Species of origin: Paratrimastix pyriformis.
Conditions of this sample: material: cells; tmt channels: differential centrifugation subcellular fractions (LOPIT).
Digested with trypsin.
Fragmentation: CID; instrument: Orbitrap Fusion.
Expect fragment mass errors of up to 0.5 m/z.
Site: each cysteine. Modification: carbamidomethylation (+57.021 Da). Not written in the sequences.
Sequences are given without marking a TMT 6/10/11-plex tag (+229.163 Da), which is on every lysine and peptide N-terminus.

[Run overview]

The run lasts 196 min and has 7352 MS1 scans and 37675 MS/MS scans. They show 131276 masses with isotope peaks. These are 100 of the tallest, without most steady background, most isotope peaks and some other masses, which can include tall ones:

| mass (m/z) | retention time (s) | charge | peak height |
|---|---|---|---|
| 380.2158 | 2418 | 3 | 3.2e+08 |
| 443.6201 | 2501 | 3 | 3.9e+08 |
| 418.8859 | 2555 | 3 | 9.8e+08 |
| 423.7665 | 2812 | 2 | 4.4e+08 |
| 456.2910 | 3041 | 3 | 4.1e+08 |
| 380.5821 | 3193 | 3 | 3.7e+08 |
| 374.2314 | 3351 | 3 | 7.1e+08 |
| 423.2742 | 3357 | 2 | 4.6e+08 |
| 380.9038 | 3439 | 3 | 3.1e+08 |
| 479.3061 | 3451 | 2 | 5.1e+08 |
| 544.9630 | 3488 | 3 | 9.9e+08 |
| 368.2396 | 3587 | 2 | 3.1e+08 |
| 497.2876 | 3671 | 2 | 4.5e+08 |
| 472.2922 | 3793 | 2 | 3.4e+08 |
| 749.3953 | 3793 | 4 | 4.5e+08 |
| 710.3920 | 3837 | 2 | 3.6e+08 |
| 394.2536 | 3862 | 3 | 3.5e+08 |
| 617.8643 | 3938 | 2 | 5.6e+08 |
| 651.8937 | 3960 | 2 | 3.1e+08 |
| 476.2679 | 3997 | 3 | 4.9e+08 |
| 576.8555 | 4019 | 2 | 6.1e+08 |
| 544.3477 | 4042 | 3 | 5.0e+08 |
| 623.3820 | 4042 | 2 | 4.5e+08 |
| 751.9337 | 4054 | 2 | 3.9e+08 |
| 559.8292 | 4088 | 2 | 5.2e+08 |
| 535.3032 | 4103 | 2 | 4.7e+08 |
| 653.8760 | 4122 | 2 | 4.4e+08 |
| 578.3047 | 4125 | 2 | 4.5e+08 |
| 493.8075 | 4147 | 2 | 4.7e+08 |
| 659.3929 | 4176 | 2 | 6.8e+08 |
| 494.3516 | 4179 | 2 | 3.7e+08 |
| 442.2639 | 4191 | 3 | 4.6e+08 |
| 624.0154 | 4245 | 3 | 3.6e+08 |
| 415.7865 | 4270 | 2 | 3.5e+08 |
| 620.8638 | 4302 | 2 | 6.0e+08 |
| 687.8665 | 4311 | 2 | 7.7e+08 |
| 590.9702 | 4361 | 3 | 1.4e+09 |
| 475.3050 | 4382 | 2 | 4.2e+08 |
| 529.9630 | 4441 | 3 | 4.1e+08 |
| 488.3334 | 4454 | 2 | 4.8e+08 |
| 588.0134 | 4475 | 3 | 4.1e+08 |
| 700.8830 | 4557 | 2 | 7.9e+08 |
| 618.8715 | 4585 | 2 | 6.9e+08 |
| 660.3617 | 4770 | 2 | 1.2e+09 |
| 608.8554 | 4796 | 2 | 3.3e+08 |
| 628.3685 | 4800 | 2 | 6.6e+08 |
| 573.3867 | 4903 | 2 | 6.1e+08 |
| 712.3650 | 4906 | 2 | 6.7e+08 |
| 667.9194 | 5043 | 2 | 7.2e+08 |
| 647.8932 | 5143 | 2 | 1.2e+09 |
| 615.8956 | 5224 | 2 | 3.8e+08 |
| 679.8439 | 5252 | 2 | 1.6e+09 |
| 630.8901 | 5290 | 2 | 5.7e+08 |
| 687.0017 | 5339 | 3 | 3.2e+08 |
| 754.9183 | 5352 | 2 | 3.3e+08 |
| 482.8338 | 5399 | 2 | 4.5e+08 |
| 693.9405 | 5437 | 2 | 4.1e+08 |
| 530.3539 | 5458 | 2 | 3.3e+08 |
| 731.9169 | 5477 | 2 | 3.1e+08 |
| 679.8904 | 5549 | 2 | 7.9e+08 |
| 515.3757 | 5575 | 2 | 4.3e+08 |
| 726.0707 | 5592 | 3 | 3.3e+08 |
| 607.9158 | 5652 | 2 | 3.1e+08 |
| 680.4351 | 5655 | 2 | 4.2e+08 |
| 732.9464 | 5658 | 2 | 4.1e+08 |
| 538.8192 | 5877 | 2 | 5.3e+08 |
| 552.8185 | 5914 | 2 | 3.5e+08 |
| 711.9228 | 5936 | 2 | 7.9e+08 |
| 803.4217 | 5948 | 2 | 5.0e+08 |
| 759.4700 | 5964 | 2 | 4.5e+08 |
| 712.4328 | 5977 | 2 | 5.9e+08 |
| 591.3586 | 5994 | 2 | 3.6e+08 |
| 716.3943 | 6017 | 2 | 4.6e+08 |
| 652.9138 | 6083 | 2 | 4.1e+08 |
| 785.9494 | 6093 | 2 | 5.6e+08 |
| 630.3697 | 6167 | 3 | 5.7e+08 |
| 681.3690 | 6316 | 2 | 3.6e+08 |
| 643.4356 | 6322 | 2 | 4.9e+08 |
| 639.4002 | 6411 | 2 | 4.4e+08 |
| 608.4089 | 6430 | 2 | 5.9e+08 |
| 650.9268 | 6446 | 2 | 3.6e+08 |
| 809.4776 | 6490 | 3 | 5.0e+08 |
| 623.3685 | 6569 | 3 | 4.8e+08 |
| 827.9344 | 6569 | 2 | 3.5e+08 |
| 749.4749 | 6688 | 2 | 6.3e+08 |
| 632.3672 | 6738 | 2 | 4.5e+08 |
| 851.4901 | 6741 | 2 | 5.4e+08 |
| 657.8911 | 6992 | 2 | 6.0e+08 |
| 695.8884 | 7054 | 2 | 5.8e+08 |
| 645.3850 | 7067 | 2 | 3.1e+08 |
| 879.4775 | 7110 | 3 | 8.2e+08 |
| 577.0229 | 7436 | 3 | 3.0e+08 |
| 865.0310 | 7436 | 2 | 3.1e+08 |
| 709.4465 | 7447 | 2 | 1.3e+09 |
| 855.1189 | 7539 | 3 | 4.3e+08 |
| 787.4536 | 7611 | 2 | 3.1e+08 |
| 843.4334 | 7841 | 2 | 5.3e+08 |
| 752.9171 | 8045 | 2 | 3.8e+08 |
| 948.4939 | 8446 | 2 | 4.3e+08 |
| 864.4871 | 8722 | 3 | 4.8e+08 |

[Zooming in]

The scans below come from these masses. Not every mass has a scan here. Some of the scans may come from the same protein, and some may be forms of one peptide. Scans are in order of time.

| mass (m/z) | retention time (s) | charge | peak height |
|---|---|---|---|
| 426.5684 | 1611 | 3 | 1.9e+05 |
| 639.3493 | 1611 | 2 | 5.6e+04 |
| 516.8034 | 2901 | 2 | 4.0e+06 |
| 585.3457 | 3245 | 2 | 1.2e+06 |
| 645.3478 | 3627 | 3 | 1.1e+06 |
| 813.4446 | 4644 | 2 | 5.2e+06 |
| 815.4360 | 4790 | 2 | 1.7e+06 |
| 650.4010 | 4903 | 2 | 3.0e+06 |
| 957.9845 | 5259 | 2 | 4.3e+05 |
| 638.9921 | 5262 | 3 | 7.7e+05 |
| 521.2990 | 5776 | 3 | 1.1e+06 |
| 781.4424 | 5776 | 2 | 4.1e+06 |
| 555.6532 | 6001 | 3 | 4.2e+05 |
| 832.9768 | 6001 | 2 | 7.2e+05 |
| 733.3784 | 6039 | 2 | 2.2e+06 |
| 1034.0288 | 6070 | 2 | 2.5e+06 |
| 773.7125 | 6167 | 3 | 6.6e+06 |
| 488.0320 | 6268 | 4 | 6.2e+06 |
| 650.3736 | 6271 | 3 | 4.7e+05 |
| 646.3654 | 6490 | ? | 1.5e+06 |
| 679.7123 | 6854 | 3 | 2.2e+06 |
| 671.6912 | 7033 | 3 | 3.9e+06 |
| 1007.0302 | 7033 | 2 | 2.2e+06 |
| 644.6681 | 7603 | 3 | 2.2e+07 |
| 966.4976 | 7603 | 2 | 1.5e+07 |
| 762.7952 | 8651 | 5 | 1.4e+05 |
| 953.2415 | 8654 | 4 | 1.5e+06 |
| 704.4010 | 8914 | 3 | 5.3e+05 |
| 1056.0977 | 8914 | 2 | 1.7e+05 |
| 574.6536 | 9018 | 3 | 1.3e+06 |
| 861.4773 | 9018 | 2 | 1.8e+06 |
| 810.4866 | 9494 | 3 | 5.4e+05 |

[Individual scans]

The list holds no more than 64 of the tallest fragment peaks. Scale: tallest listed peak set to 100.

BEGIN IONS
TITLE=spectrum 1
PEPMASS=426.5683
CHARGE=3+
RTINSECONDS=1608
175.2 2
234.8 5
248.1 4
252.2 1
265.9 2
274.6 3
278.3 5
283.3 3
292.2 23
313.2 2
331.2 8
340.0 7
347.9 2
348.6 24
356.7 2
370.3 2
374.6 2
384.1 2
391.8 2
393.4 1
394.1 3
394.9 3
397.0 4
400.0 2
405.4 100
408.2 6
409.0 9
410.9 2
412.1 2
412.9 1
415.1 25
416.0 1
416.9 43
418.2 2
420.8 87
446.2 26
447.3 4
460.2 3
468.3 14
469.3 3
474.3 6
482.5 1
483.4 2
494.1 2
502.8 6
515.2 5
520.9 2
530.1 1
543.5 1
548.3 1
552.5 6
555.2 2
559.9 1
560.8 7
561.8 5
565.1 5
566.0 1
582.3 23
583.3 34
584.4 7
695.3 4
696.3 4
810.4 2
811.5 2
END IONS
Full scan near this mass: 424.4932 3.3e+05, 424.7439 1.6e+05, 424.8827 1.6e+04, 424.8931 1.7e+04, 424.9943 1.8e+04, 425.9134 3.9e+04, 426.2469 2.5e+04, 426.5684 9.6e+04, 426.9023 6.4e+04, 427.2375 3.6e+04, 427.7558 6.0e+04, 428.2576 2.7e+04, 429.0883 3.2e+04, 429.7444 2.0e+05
Proposed sequence: TDHINHGVR, probability 99%
Peak identities:
* 175.2 = y1
* 234.8 = y4^2
* 348.6 = b4^2 or y6^2
* 405.4 = b5^2
* 416.9 = y7^2
* 418.2 = a2
* 420.8 = precursor-H2O^3
* 446.2 = b2
* 447.3 = b2 iso1
* 468.3 = y4
* 469.3 = y4 iso1
* 502.8 = b7^2
* 552.5 = b8^2
* 582.3 = y5
* 583.3 = b3
* 584.4 = b3 iso1
* 695.3 = y6

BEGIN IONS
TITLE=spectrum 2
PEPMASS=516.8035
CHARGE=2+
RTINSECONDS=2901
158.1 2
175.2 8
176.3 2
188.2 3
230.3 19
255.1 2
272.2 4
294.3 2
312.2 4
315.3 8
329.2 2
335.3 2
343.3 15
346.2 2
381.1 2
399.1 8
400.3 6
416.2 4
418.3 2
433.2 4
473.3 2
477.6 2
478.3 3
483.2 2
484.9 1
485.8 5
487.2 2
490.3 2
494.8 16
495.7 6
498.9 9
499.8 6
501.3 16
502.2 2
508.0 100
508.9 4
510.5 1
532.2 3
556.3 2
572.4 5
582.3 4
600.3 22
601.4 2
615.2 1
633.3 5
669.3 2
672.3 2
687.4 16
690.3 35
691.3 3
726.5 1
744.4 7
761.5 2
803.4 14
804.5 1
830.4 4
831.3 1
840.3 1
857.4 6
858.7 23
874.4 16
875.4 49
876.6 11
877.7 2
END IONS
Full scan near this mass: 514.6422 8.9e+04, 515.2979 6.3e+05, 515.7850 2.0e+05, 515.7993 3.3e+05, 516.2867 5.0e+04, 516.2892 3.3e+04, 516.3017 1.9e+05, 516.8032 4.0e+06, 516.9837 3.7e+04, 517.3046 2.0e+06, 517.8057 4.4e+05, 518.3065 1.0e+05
Proposed sequence: LGTVSGNR, probability 99%
Peak identities:
* 158.1 = y1-NH3
* 175.2 = y1
* 272.2 = y2-NH3
* 315.3 = a1
* 343.3 = b1
* 346.2 = y3
* 400.3 = b2
* 416.2 = y4-NH3
* 433.2 = y4
* 473.3 = a3
* 483.2 = b3-H2O
* 501.3 = b3
* 502.2 = b3 iso1
* 508.0 = precursor-H2O^2
* 532.2 = y5
* 572.4 = a4
* 582.3 = b4-H2O
* 600.3 = b4
* 601.4 = b4 iso1
* 633.3 = y6
* 687.4 = b5
* 690.3 = y7
* 691.3 = y7 iso1
* 744.4 = b6
* 858.7 = b7

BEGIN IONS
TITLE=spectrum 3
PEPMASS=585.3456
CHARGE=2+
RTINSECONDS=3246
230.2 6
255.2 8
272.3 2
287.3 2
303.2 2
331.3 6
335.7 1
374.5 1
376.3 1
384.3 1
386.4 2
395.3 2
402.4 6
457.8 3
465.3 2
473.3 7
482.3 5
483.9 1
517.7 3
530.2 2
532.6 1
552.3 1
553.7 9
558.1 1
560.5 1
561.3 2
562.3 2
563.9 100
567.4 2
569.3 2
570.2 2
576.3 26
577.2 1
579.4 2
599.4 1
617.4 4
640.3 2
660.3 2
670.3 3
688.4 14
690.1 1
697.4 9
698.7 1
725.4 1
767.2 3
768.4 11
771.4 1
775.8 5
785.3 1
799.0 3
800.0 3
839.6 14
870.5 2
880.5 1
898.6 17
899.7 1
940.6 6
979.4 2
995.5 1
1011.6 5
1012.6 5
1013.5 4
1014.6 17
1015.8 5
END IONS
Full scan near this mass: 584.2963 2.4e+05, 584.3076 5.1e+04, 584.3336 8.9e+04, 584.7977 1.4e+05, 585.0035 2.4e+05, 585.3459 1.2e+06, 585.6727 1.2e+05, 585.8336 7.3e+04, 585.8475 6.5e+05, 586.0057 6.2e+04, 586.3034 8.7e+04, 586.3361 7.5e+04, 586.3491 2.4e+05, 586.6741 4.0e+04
Proposed sequence: TAAGSAPLPR, probability 99%
Peak identities:
* 255.2 = y2-NH3
* 272.3 = y2
* 331.3 = b1
* 402.4 = b2
* 465.3 = y4-NH3
* 473.3 = b3
* 482.3 = y4
* 530.2 = b4
* 576.3 = precursor-H2O^2
* 617.4 = b5
* 640.3 = y6
* 670.3 = b6-H2O
* 688.4 = b6
* 697.4 = y7
* 768.4 = y8
* 839.6 = y9
* 898.6 = b8
* 899.7 = b8 iso1

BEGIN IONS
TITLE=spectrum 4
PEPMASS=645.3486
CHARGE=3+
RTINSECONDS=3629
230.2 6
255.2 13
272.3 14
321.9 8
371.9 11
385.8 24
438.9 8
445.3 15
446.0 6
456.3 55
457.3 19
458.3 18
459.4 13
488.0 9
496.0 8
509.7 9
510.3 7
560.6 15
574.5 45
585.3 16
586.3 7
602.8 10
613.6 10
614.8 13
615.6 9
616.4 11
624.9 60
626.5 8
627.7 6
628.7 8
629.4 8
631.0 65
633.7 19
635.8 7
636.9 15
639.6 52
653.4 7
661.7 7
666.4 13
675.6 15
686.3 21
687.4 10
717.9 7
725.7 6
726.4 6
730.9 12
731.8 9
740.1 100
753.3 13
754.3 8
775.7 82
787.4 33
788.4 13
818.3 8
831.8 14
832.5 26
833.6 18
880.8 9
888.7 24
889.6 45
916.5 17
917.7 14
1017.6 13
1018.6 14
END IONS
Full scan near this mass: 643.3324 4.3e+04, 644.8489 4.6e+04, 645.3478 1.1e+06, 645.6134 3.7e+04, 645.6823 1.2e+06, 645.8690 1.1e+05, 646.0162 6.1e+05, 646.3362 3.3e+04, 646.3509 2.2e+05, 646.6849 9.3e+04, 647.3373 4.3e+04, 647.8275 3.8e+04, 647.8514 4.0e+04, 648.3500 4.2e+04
Proposed sequence: RQQQFTETTEALPR, probability 99%
Peak identities:
* 321.9 = b3^2
* 456.3 = y4
* 457.3 = y4 iso1
* 509.7 = y9^2 or b6^2
* 574.5 = b7^2
* 585.3 = y5
* 586.3 = y5 iso1
* 624.9 = b8^2
* 639.6 = precursor-H2O^3
* 666.4 = b9-H2O^2
* 675.6 = b9^2
* 686.3 = y6
* 687.4 = y6 iso1
* 730.9 = b10-H2O^2
* 740.1 = b10^2
* 775.7 = b11^2
* 787.4 = y7
* 788.4 = y7 iso1
* 880.8 = b13^2
* 916.5 = y8
* 1017.6 = y9
* 1018.6 = b6

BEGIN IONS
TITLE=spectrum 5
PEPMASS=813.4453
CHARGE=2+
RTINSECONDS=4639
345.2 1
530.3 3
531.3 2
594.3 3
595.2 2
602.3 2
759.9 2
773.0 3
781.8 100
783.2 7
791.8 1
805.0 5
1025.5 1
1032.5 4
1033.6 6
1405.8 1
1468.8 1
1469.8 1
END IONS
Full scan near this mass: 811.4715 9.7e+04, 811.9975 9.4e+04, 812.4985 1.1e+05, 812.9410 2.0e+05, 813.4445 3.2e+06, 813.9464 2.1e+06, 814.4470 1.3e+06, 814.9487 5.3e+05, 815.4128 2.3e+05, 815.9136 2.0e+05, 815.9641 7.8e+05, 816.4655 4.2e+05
Proposed sequence: DTGVTTLDM(ox)AK, probability 90%
Peak identities:
* 345.2 = b1
* 594.3 = y3
* 602.3 = b4
* 1032.5 = b8

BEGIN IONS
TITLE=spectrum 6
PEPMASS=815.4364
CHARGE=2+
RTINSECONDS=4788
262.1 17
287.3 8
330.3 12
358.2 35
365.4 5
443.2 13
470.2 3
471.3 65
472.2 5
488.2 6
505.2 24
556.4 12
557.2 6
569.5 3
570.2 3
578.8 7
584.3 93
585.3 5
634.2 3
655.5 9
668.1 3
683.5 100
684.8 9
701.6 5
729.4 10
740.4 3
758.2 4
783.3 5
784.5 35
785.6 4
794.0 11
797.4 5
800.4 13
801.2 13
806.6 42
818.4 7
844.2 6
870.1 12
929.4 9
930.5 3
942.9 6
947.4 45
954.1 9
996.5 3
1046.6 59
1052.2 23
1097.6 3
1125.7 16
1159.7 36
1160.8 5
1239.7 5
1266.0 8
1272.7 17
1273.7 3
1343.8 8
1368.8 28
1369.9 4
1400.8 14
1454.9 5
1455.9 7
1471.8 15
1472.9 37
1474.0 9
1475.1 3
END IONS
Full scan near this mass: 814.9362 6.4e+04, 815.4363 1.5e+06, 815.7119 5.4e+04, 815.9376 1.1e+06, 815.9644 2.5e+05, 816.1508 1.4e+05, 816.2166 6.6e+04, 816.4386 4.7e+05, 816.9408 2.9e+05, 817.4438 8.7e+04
Proposed sequence: GALLVEPSENESR, probability 99%
Peak identities:
* 262.1 = y2
* 287.3 = b1
* 330.3 = a2
* 358.2 = b2
* 443.2 = a3
* 471.3 = b3
* 472.2 = b3 iso1
* 488.2 = y4-NH3
* 505.2 = y4
* 556.4 = a4
* 584.3 = b4
* 585.3 = b4 iso1
* 634.2 = y5
* 655.5 = a5
* 683.5 = b5
* 800.4 = y7-H2O
* 806.6 = precursor-H2O^2
* 818.4 = y7
* 929.4 = y8-H2O
* 947.4 = y8
* 996.5 = b8
* 1046.6 = y9
* 1097.6 = a9
* 1125.7 = b9
* 1159.7 = y10
* 1160.8 = y10 iso1
* 1239.7 = b10
* 1272.7 = y11
* 1273.7 = y11 iso1
* 1343.8 = y12
* 1368.8 = b11
* 1369.9 = b11 iso1
* 1455.9 = b12

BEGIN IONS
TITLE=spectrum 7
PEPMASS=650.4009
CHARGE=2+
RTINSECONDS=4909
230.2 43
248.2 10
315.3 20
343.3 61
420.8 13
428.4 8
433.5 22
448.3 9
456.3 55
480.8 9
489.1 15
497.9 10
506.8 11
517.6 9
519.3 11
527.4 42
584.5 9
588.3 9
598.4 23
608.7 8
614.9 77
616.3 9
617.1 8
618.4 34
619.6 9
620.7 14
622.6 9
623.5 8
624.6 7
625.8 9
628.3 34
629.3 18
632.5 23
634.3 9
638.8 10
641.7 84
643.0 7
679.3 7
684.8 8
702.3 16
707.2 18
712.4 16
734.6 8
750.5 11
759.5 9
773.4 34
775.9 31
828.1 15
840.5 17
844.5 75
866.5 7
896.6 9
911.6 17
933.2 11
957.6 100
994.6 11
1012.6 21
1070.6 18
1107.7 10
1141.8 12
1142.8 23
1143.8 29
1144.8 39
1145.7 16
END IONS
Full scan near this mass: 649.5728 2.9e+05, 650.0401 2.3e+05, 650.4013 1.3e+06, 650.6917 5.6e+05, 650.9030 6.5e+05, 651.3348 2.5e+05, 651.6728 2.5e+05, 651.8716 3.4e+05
Proposed sequence: LLAANQATLR, probability 99%
Peak identities:
* 315.3 = a1
* 343.3 = b1
* 428.4 = a2
* 456.3 = b2
* 527.4 = b3
* 588.3 = y5
* 598.4 = b4
* 641.7 = precursor-H2O^2
* 702.3 = y6
* 712.4 = b5
* 773.4 = y7
* 840.5 = b6
* 844.5 = y8
* 911.6 = b7
* 957.6 = y9
* 994.6 = b8-H2O
* 1012.6 = b8
* 1107.7 = b9-H2O

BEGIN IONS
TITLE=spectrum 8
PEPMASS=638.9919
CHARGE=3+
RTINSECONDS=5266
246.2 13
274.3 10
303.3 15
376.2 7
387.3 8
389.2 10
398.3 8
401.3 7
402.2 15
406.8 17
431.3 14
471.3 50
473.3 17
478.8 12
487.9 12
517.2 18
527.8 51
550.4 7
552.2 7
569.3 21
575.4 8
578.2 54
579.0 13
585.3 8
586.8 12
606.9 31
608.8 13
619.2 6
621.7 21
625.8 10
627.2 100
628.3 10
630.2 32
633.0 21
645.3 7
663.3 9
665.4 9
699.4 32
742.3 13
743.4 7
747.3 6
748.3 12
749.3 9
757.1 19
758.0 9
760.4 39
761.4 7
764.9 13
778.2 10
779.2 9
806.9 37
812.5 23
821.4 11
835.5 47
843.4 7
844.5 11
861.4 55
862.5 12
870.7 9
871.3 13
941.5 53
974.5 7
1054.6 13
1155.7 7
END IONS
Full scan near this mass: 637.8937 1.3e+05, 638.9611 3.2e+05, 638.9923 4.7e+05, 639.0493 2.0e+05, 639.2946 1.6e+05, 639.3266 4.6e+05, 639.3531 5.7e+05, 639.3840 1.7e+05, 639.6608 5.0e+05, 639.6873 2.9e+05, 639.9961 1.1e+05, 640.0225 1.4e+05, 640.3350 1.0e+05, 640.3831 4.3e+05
Proposed sequence: DQPELELTDQDVQR, probability 99%
Peak identities:
* 303.3 = y2
* 402.2 = y3
* 431.3 = y7^2
* 471.3 = b6^2
* 473.3 = b2
* 478.8 = y8-H2O^2
* 487.9 = y8^2
* 517.2 = y4
* 527.8 = b7^2
* 578.2 = b8^2
* 608.8 = y10^2
* 633.0 = precursor-H2O^3
* 645.3 = y5
* 699.4 = b4
* 748.3 = b11-H2O^2
* 760.4 = y6
* 761.4 = y6 iso1
* 806.9 = b12^2
* 812.5 = b5
* 843.4 = y7-H2O
* 861.4 = y7
* 862.5 = y7 iso1
* 871.3 = b13^2
* 941.5 = b6
* 974.5 = y8
* 1054.6 = b7
* 1155.7 = b8

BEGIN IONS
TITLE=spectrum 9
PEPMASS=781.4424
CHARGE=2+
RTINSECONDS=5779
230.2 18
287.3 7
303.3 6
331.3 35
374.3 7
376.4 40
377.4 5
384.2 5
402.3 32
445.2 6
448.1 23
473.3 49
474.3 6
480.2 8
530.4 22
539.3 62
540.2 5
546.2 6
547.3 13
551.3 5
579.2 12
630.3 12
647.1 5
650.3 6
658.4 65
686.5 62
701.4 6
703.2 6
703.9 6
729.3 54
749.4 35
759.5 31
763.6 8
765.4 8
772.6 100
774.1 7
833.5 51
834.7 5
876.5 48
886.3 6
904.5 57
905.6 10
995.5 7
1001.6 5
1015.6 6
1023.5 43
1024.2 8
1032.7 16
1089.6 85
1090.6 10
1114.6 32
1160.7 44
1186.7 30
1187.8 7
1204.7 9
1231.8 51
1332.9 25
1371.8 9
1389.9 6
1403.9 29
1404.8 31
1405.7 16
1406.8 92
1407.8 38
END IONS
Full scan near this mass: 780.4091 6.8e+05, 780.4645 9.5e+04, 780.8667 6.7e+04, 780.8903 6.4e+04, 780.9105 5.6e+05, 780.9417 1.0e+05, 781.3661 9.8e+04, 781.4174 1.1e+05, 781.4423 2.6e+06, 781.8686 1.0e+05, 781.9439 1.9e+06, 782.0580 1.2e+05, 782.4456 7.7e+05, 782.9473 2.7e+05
Proposed sequence: TAAGQAFFYK, probability 99%
Peak identities:
* 303.3 = a1
* 331.3 = b1
* 374.3 = a2
* 376.4 = y1
* 377.4 = y1 iso1
* 384.2 = b2-H2O
* 402.3 = b2
* 445.2 = a3
* 473.3 = b3
* 474.3 = b3 iso1
* 530.4 = b4
* 539.3 = y2
* 540.2 = y2 iso1
* 658.4 = b5
* 686.5 = y3
* 701.4 = a6
* 729.3 = b6
* 772.6 = precursor-H2O^2
* 833.5 = y4
* 876.5 = b7
* 904.5 = y5
* 905.6 = y5 iso1
* 995.5 = a8
* 1015.6 = y6-NH3
* 1023.5 = b8
* 1032.7 = y6
* 1089.6 = y7
* 1090.6 = y7 iso1
* 1160.7 = y8
* 1186.7 = b9
* 1187.8 = b9 iso1
* 1231.8 = y9

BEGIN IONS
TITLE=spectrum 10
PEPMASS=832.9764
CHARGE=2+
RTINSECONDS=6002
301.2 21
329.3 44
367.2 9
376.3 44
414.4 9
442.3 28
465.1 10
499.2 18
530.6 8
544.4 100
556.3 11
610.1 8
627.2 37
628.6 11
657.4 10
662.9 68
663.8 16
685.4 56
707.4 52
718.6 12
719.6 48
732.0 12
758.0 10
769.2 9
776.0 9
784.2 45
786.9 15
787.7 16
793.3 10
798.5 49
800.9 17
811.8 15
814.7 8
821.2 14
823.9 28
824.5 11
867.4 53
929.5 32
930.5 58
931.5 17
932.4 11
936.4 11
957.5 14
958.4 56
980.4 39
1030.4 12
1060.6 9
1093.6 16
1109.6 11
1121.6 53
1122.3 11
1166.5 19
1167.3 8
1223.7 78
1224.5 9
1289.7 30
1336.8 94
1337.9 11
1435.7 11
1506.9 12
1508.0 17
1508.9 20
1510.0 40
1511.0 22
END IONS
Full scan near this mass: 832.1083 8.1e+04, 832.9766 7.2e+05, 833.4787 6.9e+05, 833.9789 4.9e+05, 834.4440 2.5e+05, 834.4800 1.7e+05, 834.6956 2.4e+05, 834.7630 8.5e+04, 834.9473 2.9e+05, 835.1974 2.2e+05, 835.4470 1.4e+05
Proposed sequence: VIGGEICYPAK, probability 99%
Peak identities:
* 301.2 = a1
* 329.3 = b1
* 376.3 = y1
* 414.4 = a2
* 442.3 = b2
* 499.2 = b3
* 544.4 = y3
* 556.3 = b4
* 657.4 = a5
* 685.4 = b5
* 707.4 = y4
* 798.5 = b6
* 823.9 = precursor-H2O^2
* 867.4 = y5
* 958.4 = b7
* 980.4 = y6
* 1093.6 = a8
* 1109.6 = y7
* 1121.6 = b8
* 1166.5 = y8
* 1223.7 = y9
* 1224.5 = y9 iso1
* 1289.7 = b10
* 1336.8 = y10
* 1337.9 = y10 iso1

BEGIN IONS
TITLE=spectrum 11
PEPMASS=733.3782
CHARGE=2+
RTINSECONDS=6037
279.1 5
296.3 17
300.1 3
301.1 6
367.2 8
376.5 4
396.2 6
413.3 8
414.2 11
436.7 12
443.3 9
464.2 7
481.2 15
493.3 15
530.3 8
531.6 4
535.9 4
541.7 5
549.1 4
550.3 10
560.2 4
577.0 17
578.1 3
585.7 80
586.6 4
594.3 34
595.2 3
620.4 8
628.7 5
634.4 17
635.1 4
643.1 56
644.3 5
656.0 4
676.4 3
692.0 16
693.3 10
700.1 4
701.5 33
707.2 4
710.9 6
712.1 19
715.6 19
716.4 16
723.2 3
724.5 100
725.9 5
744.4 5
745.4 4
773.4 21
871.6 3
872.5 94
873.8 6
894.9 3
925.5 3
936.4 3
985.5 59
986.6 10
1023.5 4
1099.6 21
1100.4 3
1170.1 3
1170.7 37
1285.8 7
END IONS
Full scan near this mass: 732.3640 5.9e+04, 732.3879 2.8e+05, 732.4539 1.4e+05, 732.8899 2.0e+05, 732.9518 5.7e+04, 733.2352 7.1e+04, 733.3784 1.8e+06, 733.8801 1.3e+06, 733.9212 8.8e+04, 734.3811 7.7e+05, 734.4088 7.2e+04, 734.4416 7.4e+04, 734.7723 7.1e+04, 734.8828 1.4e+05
Proposed sequence: NVSGDAVLNANY, probability 99%
Peak identities:
* 279.1 = y2-NH3
* 296.3 = y2
* 367.2 = y3
* 443.3 = b2
* 464.2 = y4-NH3
* 481.2 = y4
* 530.3 = b3
* 594.3 = y5
* 595.2 = y5 iso1
* 676.4 = y6-NH3
* 693.3 = y6
* 724.5 = precursor-H2O^2
* 773.4 = b6
* 872.5 = b7
* 936.4 = y9
* 985.5 = b8
* 986.6 = b8 iso1
* 1023.5 = y10
* 1099.6 = b9
* 1170.7 = b10

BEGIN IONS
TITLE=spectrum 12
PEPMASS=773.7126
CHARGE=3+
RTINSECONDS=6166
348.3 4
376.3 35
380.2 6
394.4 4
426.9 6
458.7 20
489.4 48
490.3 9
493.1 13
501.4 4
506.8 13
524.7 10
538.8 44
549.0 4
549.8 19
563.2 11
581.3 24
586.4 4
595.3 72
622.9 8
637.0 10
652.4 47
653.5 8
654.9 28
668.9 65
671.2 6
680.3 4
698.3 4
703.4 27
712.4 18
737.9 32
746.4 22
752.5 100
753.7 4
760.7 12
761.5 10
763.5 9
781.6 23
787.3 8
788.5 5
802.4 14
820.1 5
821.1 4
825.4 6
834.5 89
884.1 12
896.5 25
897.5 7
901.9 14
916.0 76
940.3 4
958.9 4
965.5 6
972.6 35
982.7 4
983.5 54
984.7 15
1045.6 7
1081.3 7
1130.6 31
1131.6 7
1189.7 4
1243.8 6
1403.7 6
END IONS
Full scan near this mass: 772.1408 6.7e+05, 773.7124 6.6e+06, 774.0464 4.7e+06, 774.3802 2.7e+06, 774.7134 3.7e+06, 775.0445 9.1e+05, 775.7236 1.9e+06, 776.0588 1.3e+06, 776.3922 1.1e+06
Proposed sequence: LCM(ox)HECLFSDEYLK, probability 99%
Peak identities:
* 376.3 = y1
* 394.4 = b4^2
* 458.7 = b5^2
* 489.4 = y2
* 490.3 = y2 iso1
* 538.8 = b6^2
* 586.4 = b7-H2O^2
* 595.3 = b7^2
* 652.4 = y3
* 653.5 = y3 iso1
* 668.9 = b8^2
* 703.4 = b9-H2O^2
* 712.4 = b9^2
* 763.5 = y4-H2O
* 781.6 = y4
* 787.3 = b4
* 788.5 = b4 iso1
* 825.4 = b11-H2O^2
* 834.5 = b11^2
* 896.5 = y5
* 897.5 = y5 iso1
* 916.0 = b12^2
* 965.5 = y6-H2O
* 972.6 = b13^2
* 983.5 = y6
* 984.7 = y6 iso1
* 1130.6 = y7
* 1131.6 = y7 iso1
* 1189.7 = b7
* 1243.8 = y8
* 1403.7 = y9

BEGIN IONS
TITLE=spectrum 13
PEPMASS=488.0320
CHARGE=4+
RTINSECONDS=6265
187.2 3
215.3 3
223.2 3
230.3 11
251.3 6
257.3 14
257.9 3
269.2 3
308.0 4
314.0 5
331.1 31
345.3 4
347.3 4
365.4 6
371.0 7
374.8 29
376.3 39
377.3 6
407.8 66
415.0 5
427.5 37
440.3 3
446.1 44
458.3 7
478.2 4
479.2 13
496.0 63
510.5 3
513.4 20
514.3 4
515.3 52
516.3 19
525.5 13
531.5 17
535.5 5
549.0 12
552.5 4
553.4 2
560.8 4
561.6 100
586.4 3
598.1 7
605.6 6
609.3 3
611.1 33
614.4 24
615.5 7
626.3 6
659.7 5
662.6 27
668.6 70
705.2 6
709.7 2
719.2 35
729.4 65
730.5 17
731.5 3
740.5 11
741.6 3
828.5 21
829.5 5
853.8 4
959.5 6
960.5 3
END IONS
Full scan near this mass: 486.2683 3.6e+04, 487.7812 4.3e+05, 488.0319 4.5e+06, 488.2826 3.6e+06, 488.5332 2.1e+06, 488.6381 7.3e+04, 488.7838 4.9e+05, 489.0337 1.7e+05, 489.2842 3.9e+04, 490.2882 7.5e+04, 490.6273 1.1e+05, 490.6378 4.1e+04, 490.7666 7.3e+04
Proposed sequence: DLGVDVMHLNLHK, probability 99%
Peak identities:
* 257.3 = y2^2
* 331.1 = y6^3
* 345.3 = b1
* 374.8 = y7^3
* 376.3 = y1
* 377.3 = y1 iso1
* 407.8 = y8^3
* 415.0 = b6^2
* 427.5 = y5^2
* 440.3 = b2-H2O
* 446.1 = y9^3
* 458.3 = b2
* 479.2 = y10^3
* 496.0 = y6^2
* 513.4 = y2
* 514.3 = y2 iso1
* 515.3 = b3
* 516.3 = b3 iso1
* 525.5 = b12^3
* 549.0 = b8^2
* 561.6 = y7^2
* 586.4 = a4
* 611.1 = y8^2
* 614.4 = b4
* 615.5 = b4 iso1
* 662.6 = b10^2
* 668.6 = y9^2
* 719.2 = b11^2
* 729.4 = b5
* 730.5 = b5 iso1
* 740.5 = y4
* 741.6 = y4 iso1
* 828.5 = b6
* 829.5 = b6 iso1
* 959.5 = b7
* 960.5 = b7 iso1

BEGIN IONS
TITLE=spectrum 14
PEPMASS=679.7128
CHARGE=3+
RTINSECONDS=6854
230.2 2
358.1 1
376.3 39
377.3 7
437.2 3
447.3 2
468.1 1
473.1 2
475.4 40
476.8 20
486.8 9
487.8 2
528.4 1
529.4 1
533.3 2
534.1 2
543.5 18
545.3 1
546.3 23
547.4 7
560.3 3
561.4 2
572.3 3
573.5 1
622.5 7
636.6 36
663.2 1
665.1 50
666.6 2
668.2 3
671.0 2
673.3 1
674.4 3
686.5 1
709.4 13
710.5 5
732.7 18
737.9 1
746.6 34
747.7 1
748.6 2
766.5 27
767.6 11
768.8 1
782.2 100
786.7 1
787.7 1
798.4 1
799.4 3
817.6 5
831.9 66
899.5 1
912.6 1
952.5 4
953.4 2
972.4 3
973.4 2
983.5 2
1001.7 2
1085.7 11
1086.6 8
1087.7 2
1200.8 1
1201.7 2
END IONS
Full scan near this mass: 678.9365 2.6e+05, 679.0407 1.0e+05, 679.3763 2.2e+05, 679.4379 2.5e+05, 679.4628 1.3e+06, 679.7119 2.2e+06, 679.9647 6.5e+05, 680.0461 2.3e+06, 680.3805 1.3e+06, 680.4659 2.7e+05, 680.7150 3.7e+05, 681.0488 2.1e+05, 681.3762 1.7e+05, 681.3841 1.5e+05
Proposed sequence: HVYEDVLWGYAVK, probability 99%
Peak identities:
* 376.3 = y1
* 377.3 = y1 iso1
* 437.2 = b5^2
* 475.4 = y2
* 476.8 = y6^2
* 486.8 = b6^2
* 543.5 = b7^2
* 546.3 = y3
* 547.4 = y3 iso1
* 636.6 = b8^2
* 665.1 = b9^2
* 709.4 = y4
* 710.5 = y4 iso1
* 746.6 = b10^2
* 766.5 = y5
* 767.6 = y5 iso1
* 782.2 = b11^2
* 831.9 = b12^2
* 952.5 = y6
* 953.4 = y6 iso1
* 972.4 = b6
* 973.4 = b6 iso1
* 1085.7 = b7
* 1086.6 = b7 iso1

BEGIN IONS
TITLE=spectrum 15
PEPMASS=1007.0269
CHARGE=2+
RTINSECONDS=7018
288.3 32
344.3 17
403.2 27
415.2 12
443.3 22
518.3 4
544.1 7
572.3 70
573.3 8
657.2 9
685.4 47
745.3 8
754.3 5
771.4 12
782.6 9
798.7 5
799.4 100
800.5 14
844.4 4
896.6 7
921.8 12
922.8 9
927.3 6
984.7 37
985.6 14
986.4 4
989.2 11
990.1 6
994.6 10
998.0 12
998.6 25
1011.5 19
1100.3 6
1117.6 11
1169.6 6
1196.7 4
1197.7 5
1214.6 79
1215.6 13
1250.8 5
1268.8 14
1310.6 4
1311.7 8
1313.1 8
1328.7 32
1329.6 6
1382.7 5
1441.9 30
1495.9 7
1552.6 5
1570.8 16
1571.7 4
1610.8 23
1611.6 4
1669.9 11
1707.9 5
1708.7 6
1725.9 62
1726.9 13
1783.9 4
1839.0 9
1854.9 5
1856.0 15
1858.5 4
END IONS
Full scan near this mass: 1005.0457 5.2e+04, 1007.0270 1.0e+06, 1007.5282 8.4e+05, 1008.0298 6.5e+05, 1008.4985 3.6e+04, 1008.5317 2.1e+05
Proposed sequence: NVELNPDGTVNLDDLR, probability 99%
Peak identities:
* 288.3 = y2
* 344.3 = b1
* 403.2 = y3
* 415.2 = a2
* 443.3 = b2
* 518.3 = y4
* 572.3 = b3
* 573.3 = b3 iso1
* 685.4 = b4
* 745.3 = y6
* 771.4 = a5
* 782.6 = b5-NH3
* 799.4 = b5
* 800.5 = b5 iso1
* 844.4 = y7
* 896.6 = b6
* 994.6 = b7-NH3
* 998.0 = precursor-H2O^2
* 1011.5 = b7
* 1117.6 = y10
* 1169.6 = b9
* 1196.7 = y11-H2O
* 1197.7 = y11-NH3
* 1214.6 = y11
* 1215.6 = y11 iso1
* 1250.8 = b10-H2O
* 1268.8 = b10
* 1310.6 = y12-H2O
* 1311.7 = y12-NH3
* 1328.7 = y12
* 1329.6 = y12 iso1
* 1382.7 = b11
* 1441.9 = y13
* 1495.9 = b12
* 1570.8 = y14
* 1571.7 = y14 iso1
* 1610.8 = b13
* 1669.9 = y15
* 1707.9 = b14-H2O
* 1708.7 = b14-H2O iso1
* 1725.9 = b14
* 1726.9 = b14 iso1
* 1839.0 = b15

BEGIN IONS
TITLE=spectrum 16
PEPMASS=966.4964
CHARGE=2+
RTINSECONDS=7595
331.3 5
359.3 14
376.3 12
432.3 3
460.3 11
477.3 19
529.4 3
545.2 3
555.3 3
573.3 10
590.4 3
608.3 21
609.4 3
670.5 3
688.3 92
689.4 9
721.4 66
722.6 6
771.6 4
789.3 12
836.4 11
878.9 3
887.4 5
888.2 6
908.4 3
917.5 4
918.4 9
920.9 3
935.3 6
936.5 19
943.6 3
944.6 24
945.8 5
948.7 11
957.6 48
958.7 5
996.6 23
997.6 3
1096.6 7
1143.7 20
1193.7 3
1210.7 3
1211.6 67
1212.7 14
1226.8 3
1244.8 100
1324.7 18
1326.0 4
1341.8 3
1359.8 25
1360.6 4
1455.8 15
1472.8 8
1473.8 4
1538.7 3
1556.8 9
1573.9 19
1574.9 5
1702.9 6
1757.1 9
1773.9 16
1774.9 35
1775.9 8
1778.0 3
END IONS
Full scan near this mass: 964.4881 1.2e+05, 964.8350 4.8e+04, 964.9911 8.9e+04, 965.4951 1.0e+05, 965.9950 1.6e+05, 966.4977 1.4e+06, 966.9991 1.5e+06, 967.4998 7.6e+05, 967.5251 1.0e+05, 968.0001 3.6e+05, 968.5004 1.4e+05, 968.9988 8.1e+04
Proposed sequence: ETLDTFCDIMTK, probability 99%
Peak identities:
* 331.3 = a1
* 359.3 = b1
* 376.3 = y1
* 432.3 = a2
* 460.3 = b2
* 477.3 = y2
* 545.2 = a3
* 555.3 = b3-H2O
* 573.3 = b3
* 590.4 = y3-H2O
* 608.3 = y3
* 609.4 = y3 iso1
* 670.5 = b4-H2O
* 688.3 = b4
* 689.4 = b4 iso1
* 721.4 = y4
* 771.6 = b5-H2O
* 789.3 = b5
* 836.4 = y5
* 918.4 = b6-H2O
* 936.5 = b6
* 957.6 = precursor-H2O^2
* 996.6 = y6
* 997.6 = y6 iso1
* 1096.6 = b7
* 1143.7 = y7
* 1193.7 = b8-H2O
* 1211.6 = b8
* 1212.7 = b8 iso1
* 1226.8 = y8-H2O
* 1244.8 = y8
* 1324.7 = b9
* 1341.8 = y9-H2O
* 1359.8 = y9
* 1360.6 = y9 iso1
* 1455.8 = b10
* 1472.8 = y10
* 1473.8 = y10 iso1
* 1538.7 = b11-H2O
* 1556.8 = b11
* 1573.9 = y11
* 1574.9 = y11 iso1

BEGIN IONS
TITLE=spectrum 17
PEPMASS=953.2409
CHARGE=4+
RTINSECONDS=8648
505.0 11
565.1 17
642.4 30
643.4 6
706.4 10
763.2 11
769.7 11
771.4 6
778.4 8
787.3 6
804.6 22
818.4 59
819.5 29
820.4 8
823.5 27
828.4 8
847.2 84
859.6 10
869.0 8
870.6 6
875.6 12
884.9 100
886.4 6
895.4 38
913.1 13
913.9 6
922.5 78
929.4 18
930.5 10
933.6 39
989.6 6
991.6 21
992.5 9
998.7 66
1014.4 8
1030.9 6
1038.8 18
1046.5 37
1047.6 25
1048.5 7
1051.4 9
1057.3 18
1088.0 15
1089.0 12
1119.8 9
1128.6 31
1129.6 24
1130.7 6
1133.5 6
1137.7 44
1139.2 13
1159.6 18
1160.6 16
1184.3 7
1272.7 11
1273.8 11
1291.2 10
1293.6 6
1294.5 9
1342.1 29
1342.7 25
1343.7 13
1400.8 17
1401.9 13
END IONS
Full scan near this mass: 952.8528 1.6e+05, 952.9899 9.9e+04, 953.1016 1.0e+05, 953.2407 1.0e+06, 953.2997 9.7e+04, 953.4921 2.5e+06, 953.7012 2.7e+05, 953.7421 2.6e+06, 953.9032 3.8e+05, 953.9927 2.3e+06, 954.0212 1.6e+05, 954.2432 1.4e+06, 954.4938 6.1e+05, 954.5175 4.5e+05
Compared with scan 6, this peptide measures about 2180.08 Da heavier. The peaks in common include that scan's y7, y9, y10 and y11.
Proposed sequence: ALIDEGYHPPTMYFPLVVHGALLVEPSENESR, probability 99%
Peak identities:
* 565.1 = b8^2
* 642.4 = b4
* 643.4 = b4 iso1
* 771.4 = b5
* 818.4 = y7
* 819.5 = y7 iso1
* 828.4 = b6
* 847.2 = b21^3
* 859.6 = b13^2 or y16-H2O^2
* 884.9 = b22^3
* 922.5 = b23^3
* 929.4 = y8-H2O
* 930.5 = y8-H2O iso1
* 991.6 = b7
* 992.5 = b7 iso1
* 1046.5 = y9
* 1047.6 = y9 iso1
* 1119.8 = y20-H2O^2
* 1128.6 = b8 or y20^2
* 1159.6 = y10
* 1160.6 = y10 iso1
* 1272.7 = y11
* 1273.8 = y11 iso1
* 1342.1 = y24^2
* 1400.8 = y13
* 1401.9 = y13 iso1

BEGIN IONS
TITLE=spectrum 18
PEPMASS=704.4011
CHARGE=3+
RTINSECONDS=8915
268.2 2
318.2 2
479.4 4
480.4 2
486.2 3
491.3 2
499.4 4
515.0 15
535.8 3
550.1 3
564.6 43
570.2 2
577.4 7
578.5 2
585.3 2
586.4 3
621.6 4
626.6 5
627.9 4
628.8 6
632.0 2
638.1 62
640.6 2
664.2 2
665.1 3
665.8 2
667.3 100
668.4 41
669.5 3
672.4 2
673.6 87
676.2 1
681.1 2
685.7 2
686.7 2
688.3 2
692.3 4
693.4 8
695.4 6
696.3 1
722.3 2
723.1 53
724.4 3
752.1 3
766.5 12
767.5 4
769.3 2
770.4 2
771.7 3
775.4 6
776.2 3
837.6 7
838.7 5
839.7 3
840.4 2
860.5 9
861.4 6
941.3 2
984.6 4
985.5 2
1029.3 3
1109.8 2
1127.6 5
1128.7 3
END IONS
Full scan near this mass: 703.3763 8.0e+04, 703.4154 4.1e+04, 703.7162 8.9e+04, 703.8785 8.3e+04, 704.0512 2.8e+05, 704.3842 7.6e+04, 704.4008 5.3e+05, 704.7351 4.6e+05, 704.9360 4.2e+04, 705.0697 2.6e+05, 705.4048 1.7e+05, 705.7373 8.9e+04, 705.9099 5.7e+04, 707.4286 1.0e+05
Proposed sequence: FSLPGEPAVFAVPAPNLR, probability 90%
Peak identities:
* 499.4 = y4
* 515.0 = b8^2
* 564.6 = b9^2
* 577.4 = b3
* 578.5 = b3 iso1
* 638.1 = b10^2
* 667.3 = y6
* 668.4 = y6 iso1
* 673.6 = b11^2
* 723.1 = b12^2
* 766.5 = y7
* 767.5 = y7 iso1
* 837.6 = y8
* 860.5 = b6
* 861.4 = b6 iso1
* 984.6 = y9
* 985.5 = y9 iso1
* 1127.6 = b9
* 1128.7 = b9 iso1

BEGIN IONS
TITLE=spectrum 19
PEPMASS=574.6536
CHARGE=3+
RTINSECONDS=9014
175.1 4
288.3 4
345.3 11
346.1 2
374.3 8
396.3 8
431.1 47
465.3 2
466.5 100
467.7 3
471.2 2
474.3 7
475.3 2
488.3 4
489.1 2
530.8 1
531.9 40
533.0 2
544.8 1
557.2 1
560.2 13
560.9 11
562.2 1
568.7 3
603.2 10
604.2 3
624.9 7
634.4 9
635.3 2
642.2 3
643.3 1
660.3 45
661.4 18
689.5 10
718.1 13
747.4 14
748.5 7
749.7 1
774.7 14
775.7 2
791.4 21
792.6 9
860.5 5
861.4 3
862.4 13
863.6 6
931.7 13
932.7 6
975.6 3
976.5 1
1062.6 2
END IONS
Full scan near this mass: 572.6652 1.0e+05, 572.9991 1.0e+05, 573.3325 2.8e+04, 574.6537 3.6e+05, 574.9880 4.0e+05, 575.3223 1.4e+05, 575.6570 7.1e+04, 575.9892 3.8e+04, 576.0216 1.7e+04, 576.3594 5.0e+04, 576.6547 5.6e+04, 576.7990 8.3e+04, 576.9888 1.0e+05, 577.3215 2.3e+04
Proposed sequence: GLAYILAMGEEGLR, probability 99%
Peak identities:
* 175.1 = y1
* 288.3 = y2
* 345.3 = y3
* 374.3 = b5^2
* 396.3 = y7^2
* 466.5 = b7^2
* 471.2 = b3
* 474.3 = y4
* 475.3 = y4 iso1
* 488.3 = y9^2
* 531.9 = b8^2
* 560.2 = b9^2
* 568.7 = precursor-H2O^3
* 603.2 = y5
* 604.2 = y5 iso1
* 624.9 = b10^2
* 634.4 = b4
* 635.3 = b4 iso1
* 642.2 = y6-H2O
* 643.3 = y6-H2O iso1
* 660.3 = y6
* 661.4 = y6 iso1
* 689.5 = b11^2
* 718.1 = b12^2
* 747.4 = b5
* 748.5 = b5 iso1
* 774.7 = b13^2
* 791.4 = y7
* 792.6 = y7 iso1
* 860.5 = b6
* 861.4 = b6 iso1
* 862.4 = y8
* 863.6 = y8 iso1
* 931.7 = b7
* 932.7 = b7 iso1
* 975.6 = y9
* 976.5 = y9 iso1
* 1062.6 = b8

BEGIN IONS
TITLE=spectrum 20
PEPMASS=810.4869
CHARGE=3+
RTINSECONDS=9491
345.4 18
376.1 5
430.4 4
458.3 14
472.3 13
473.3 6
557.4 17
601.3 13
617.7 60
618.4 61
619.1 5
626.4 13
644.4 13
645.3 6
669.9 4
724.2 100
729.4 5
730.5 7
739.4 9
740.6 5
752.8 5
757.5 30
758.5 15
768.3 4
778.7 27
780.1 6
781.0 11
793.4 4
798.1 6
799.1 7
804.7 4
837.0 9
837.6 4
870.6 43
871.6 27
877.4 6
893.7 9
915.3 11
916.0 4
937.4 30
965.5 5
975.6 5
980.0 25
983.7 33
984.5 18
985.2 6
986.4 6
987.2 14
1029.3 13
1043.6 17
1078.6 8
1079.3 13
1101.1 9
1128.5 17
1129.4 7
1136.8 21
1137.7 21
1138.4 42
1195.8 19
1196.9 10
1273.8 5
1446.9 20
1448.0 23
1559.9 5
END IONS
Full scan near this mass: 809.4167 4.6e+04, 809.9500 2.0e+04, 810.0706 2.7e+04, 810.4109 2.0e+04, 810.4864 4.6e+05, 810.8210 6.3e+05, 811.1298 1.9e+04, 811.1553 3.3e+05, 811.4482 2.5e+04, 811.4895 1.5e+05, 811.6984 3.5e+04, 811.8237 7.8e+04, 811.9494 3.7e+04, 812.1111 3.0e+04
Proposed sequence: DLVSLLIPDKFEEVVVR, probability 99%
Peak identities:
* 345.4 = b1
* 430.4 = a2
* 458.3 = b2
* 472.3 = y4
* 557.4 = b3
* 601.3 = y5
* 617.7 = y8^2
* 626.4 = b4-H2O
* 644.4 = b4
* 645.3 = b4 iso1
* 724.2 = y10^2
* 730.5 = y6
* 739.4 = b5-H2O
* 740.6 = b5-H2O iso1
* 757.5 = b5
* 758.5 = b5 iso1
* 804.7 = precursor-H2O^3
* 837.0 = y12^2
* 870.6 = b6
* 871.6 = b6 iso1
* 877.4 = y7
* 893.7 = y13^2
* 915.3 = b12^2
* 937.4 = y14^2
* 980.0 = b13^2
* 983.7 = b7
* 984.5 = b7 iso1
* 1029.3 = b14^2
* 1043.6 = y16^2
* 1078.6 = b15^2
* 1128.5 = b16^2
* 1195.8 = b9
* 1196.9 = b9 iso1
* 1446.9 = y10
* 1559.9 = y11

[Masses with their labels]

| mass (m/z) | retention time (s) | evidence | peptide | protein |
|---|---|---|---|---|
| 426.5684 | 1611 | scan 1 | TDHINHGVR | ATP-dependent RNA helicase RhlE (A0ABQ8UGM7) |
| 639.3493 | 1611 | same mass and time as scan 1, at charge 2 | TDHINHGVR | ATP-dependent RNA helicase RhlE (A0ABQ8UGM7) |
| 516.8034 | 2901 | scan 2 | LGTVSGNR | glycine dehydrogenase (aminomethyl-transferring) (B0F466) |
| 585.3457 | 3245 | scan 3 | TAAGSAPLPR | ATP-dependent RNA helicase RhlE (A0ABQ8UGM7) |
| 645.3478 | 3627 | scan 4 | RQQQFTETTEALPR | glycine dehydrogenase (aminomethyl-transferring) (B0F466) |
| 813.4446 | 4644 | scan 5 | DTGVTTLDM(ox)AK | glycine dehydrogenase (aminomethyl-transferring) (B0F466) |
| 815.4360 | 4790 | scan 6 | GALLVEPSENESR | glycine dehydrogenase (aminomethyl-transferring) (B0F466) |
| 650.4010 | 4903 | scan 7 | LLAANQATLR | Deoxynucleoside triphosphate triphosphohydrolase SAMHD1 (A0ABQ8UY94) |
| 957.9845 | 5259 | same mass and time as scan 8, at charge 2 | DQPELELTDQDVQR | Deoxynucleoside triphosphate triphosphohydrolase SAMHD1 (A0ABQ8UY94) |
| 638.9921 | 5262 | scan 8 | DQPELELTDQDVQR | Deoxynucleoside triphosphate triphosphohydrolase SAMHD1 (A0ABQ8UY94) |
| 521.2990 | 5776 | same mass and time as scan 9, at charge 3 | TAAGQAFFYK | ATP-dependent RNA helicase RhlE (A0ABQ8UGM7) |
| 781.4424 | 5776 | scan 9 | TAAGQAFFYK | ATP-dependent RNA helicase RhlE (A0ABQ8UGM7) |
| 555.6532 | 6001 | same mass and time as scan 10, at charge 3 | VIGGEICYPAK | Deoxynucleoside triphosphate triphosphohydrolase SAMHD1 (A0ABQ8UY94) |
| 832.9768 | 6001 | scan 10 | VIGGEICYPAK | Deoxynucleoside triphosphate triphosphohydrolase SAMHD1 (A0ABQ8UY94) |
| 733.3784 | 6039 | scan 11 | NVSGDAVLNANY | glycine dehydrogenase (aminomethyl-transferring) (B0F466) |
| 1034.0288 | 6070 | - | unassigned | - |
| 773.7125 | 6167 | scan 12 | LCM(ox)HECLFSDEYLK | glycine dehydrogenase (aminomethyl-transferring) (B0F466) |
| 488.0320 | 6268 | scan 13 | DLGVDVMHLNLHK | glycine dehydrogenase (aminomethyl-transferring) (B0F466) |
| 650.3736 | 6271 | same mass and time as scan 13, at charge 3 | DLGVDVMHLNLHK | glycine dehydrogenase (aminomethyl-transferring) (B0F466) |
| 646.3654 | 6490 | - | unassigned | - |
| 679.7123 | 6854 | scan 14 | HVYEDVLWGYAVK | ATP-dependent RNA helicase RhlE (A0ABQ8UGM7) |
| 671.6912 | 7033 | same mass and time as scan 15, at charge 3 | NVELNPDGTVNLDDLR | glycine dehydrogenase (aminomethyl-transferring) (B0F466) |
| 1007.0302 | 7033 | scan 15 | NVELNPDGTVNLDDLR | glycine dehydrogenase (aminomethyl-transferring) (B0F466) |
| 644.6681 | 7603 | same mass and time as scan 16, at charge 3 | ETLDTFCDIMTK | glycine dehydrogenase (aminomethyl-transferring) (B0F466) |
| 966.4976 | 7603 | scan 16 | ETLDTFCDIMTK | glycine dehydrogenase (aminomethyl-transferring) (B0F466) |
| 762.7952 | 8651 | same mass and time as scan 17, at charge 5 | ALIDEGYHPPTMYFPLVVHGALLVEPSENESR | glycine dehydrogenase (aminomethyl-transferring) (B0F466) |
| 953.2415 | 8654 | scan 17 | ALIDEGYHPPTMYFPLVVHGALLVEPSENESR | glycine dehydrogenase (aminomethyl-transferring) (B0F466) |
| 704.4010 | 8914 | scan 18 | FSLPGEPAVFAVPAPNLR | Deoxynucleoside triphosphate triphosphohydrolase SAMHD1 (A0ABQ8UY94) |
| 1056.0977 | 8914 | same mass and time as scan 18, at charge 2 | FSLPGEPAVFAVPAPNLR | Deoxynucleoside triphosphate triphosphohydrolase SAMHD1 (A0ABQ8UY94) |
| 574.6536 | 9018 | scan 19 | GLAYILAMGEEGLR | glycine dehydrogenase (aminomethyl-transferring) (B0F466) |
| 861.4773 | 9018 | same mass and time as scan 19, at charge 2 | GLAYILAMGEEGLR | glycine dehydrogenase (aminomethyl-transferring) (B0F466) |
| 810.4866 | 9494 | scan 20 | DLVSLLIPDKFEEVVVR | Deoxynucleoside triphosphate triphosphohydrolase SAMHD1 (A0ABQ8UY94) |

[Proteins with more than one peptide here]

- Scans 1, 3, 9 and 14: 4 peptides of ATP-dependent RNA helicase RhlE (PAPYR_6451, A0ABQ8UGM7). These scans cover residues 280-288, 1258-1270, 1784-1793 and 1802-1811 of its 1858 residues.
- Scans 2, 4, 5, 6, 11, 12, 13, 15, 16, 17 and 19: 11 peptides of glycine dehydrogenase (aminomethyl-transferring) (B0F466). These scans cover residues 12-19, 40-53, 205-220, 278-290, 355-380 and 397-465 of its 507 residues.
- Scans 7, 8, 10, 18 and 20: 5 peptides of Deoxynucleoside triphosphate triphosphohydrolase SAMHD1 (PAPYR_517, A0ABQ8UY94). These scans cover residues 109-122, 276-286, 451-467, 968-977 and 1366-1383 of its 1389 residues.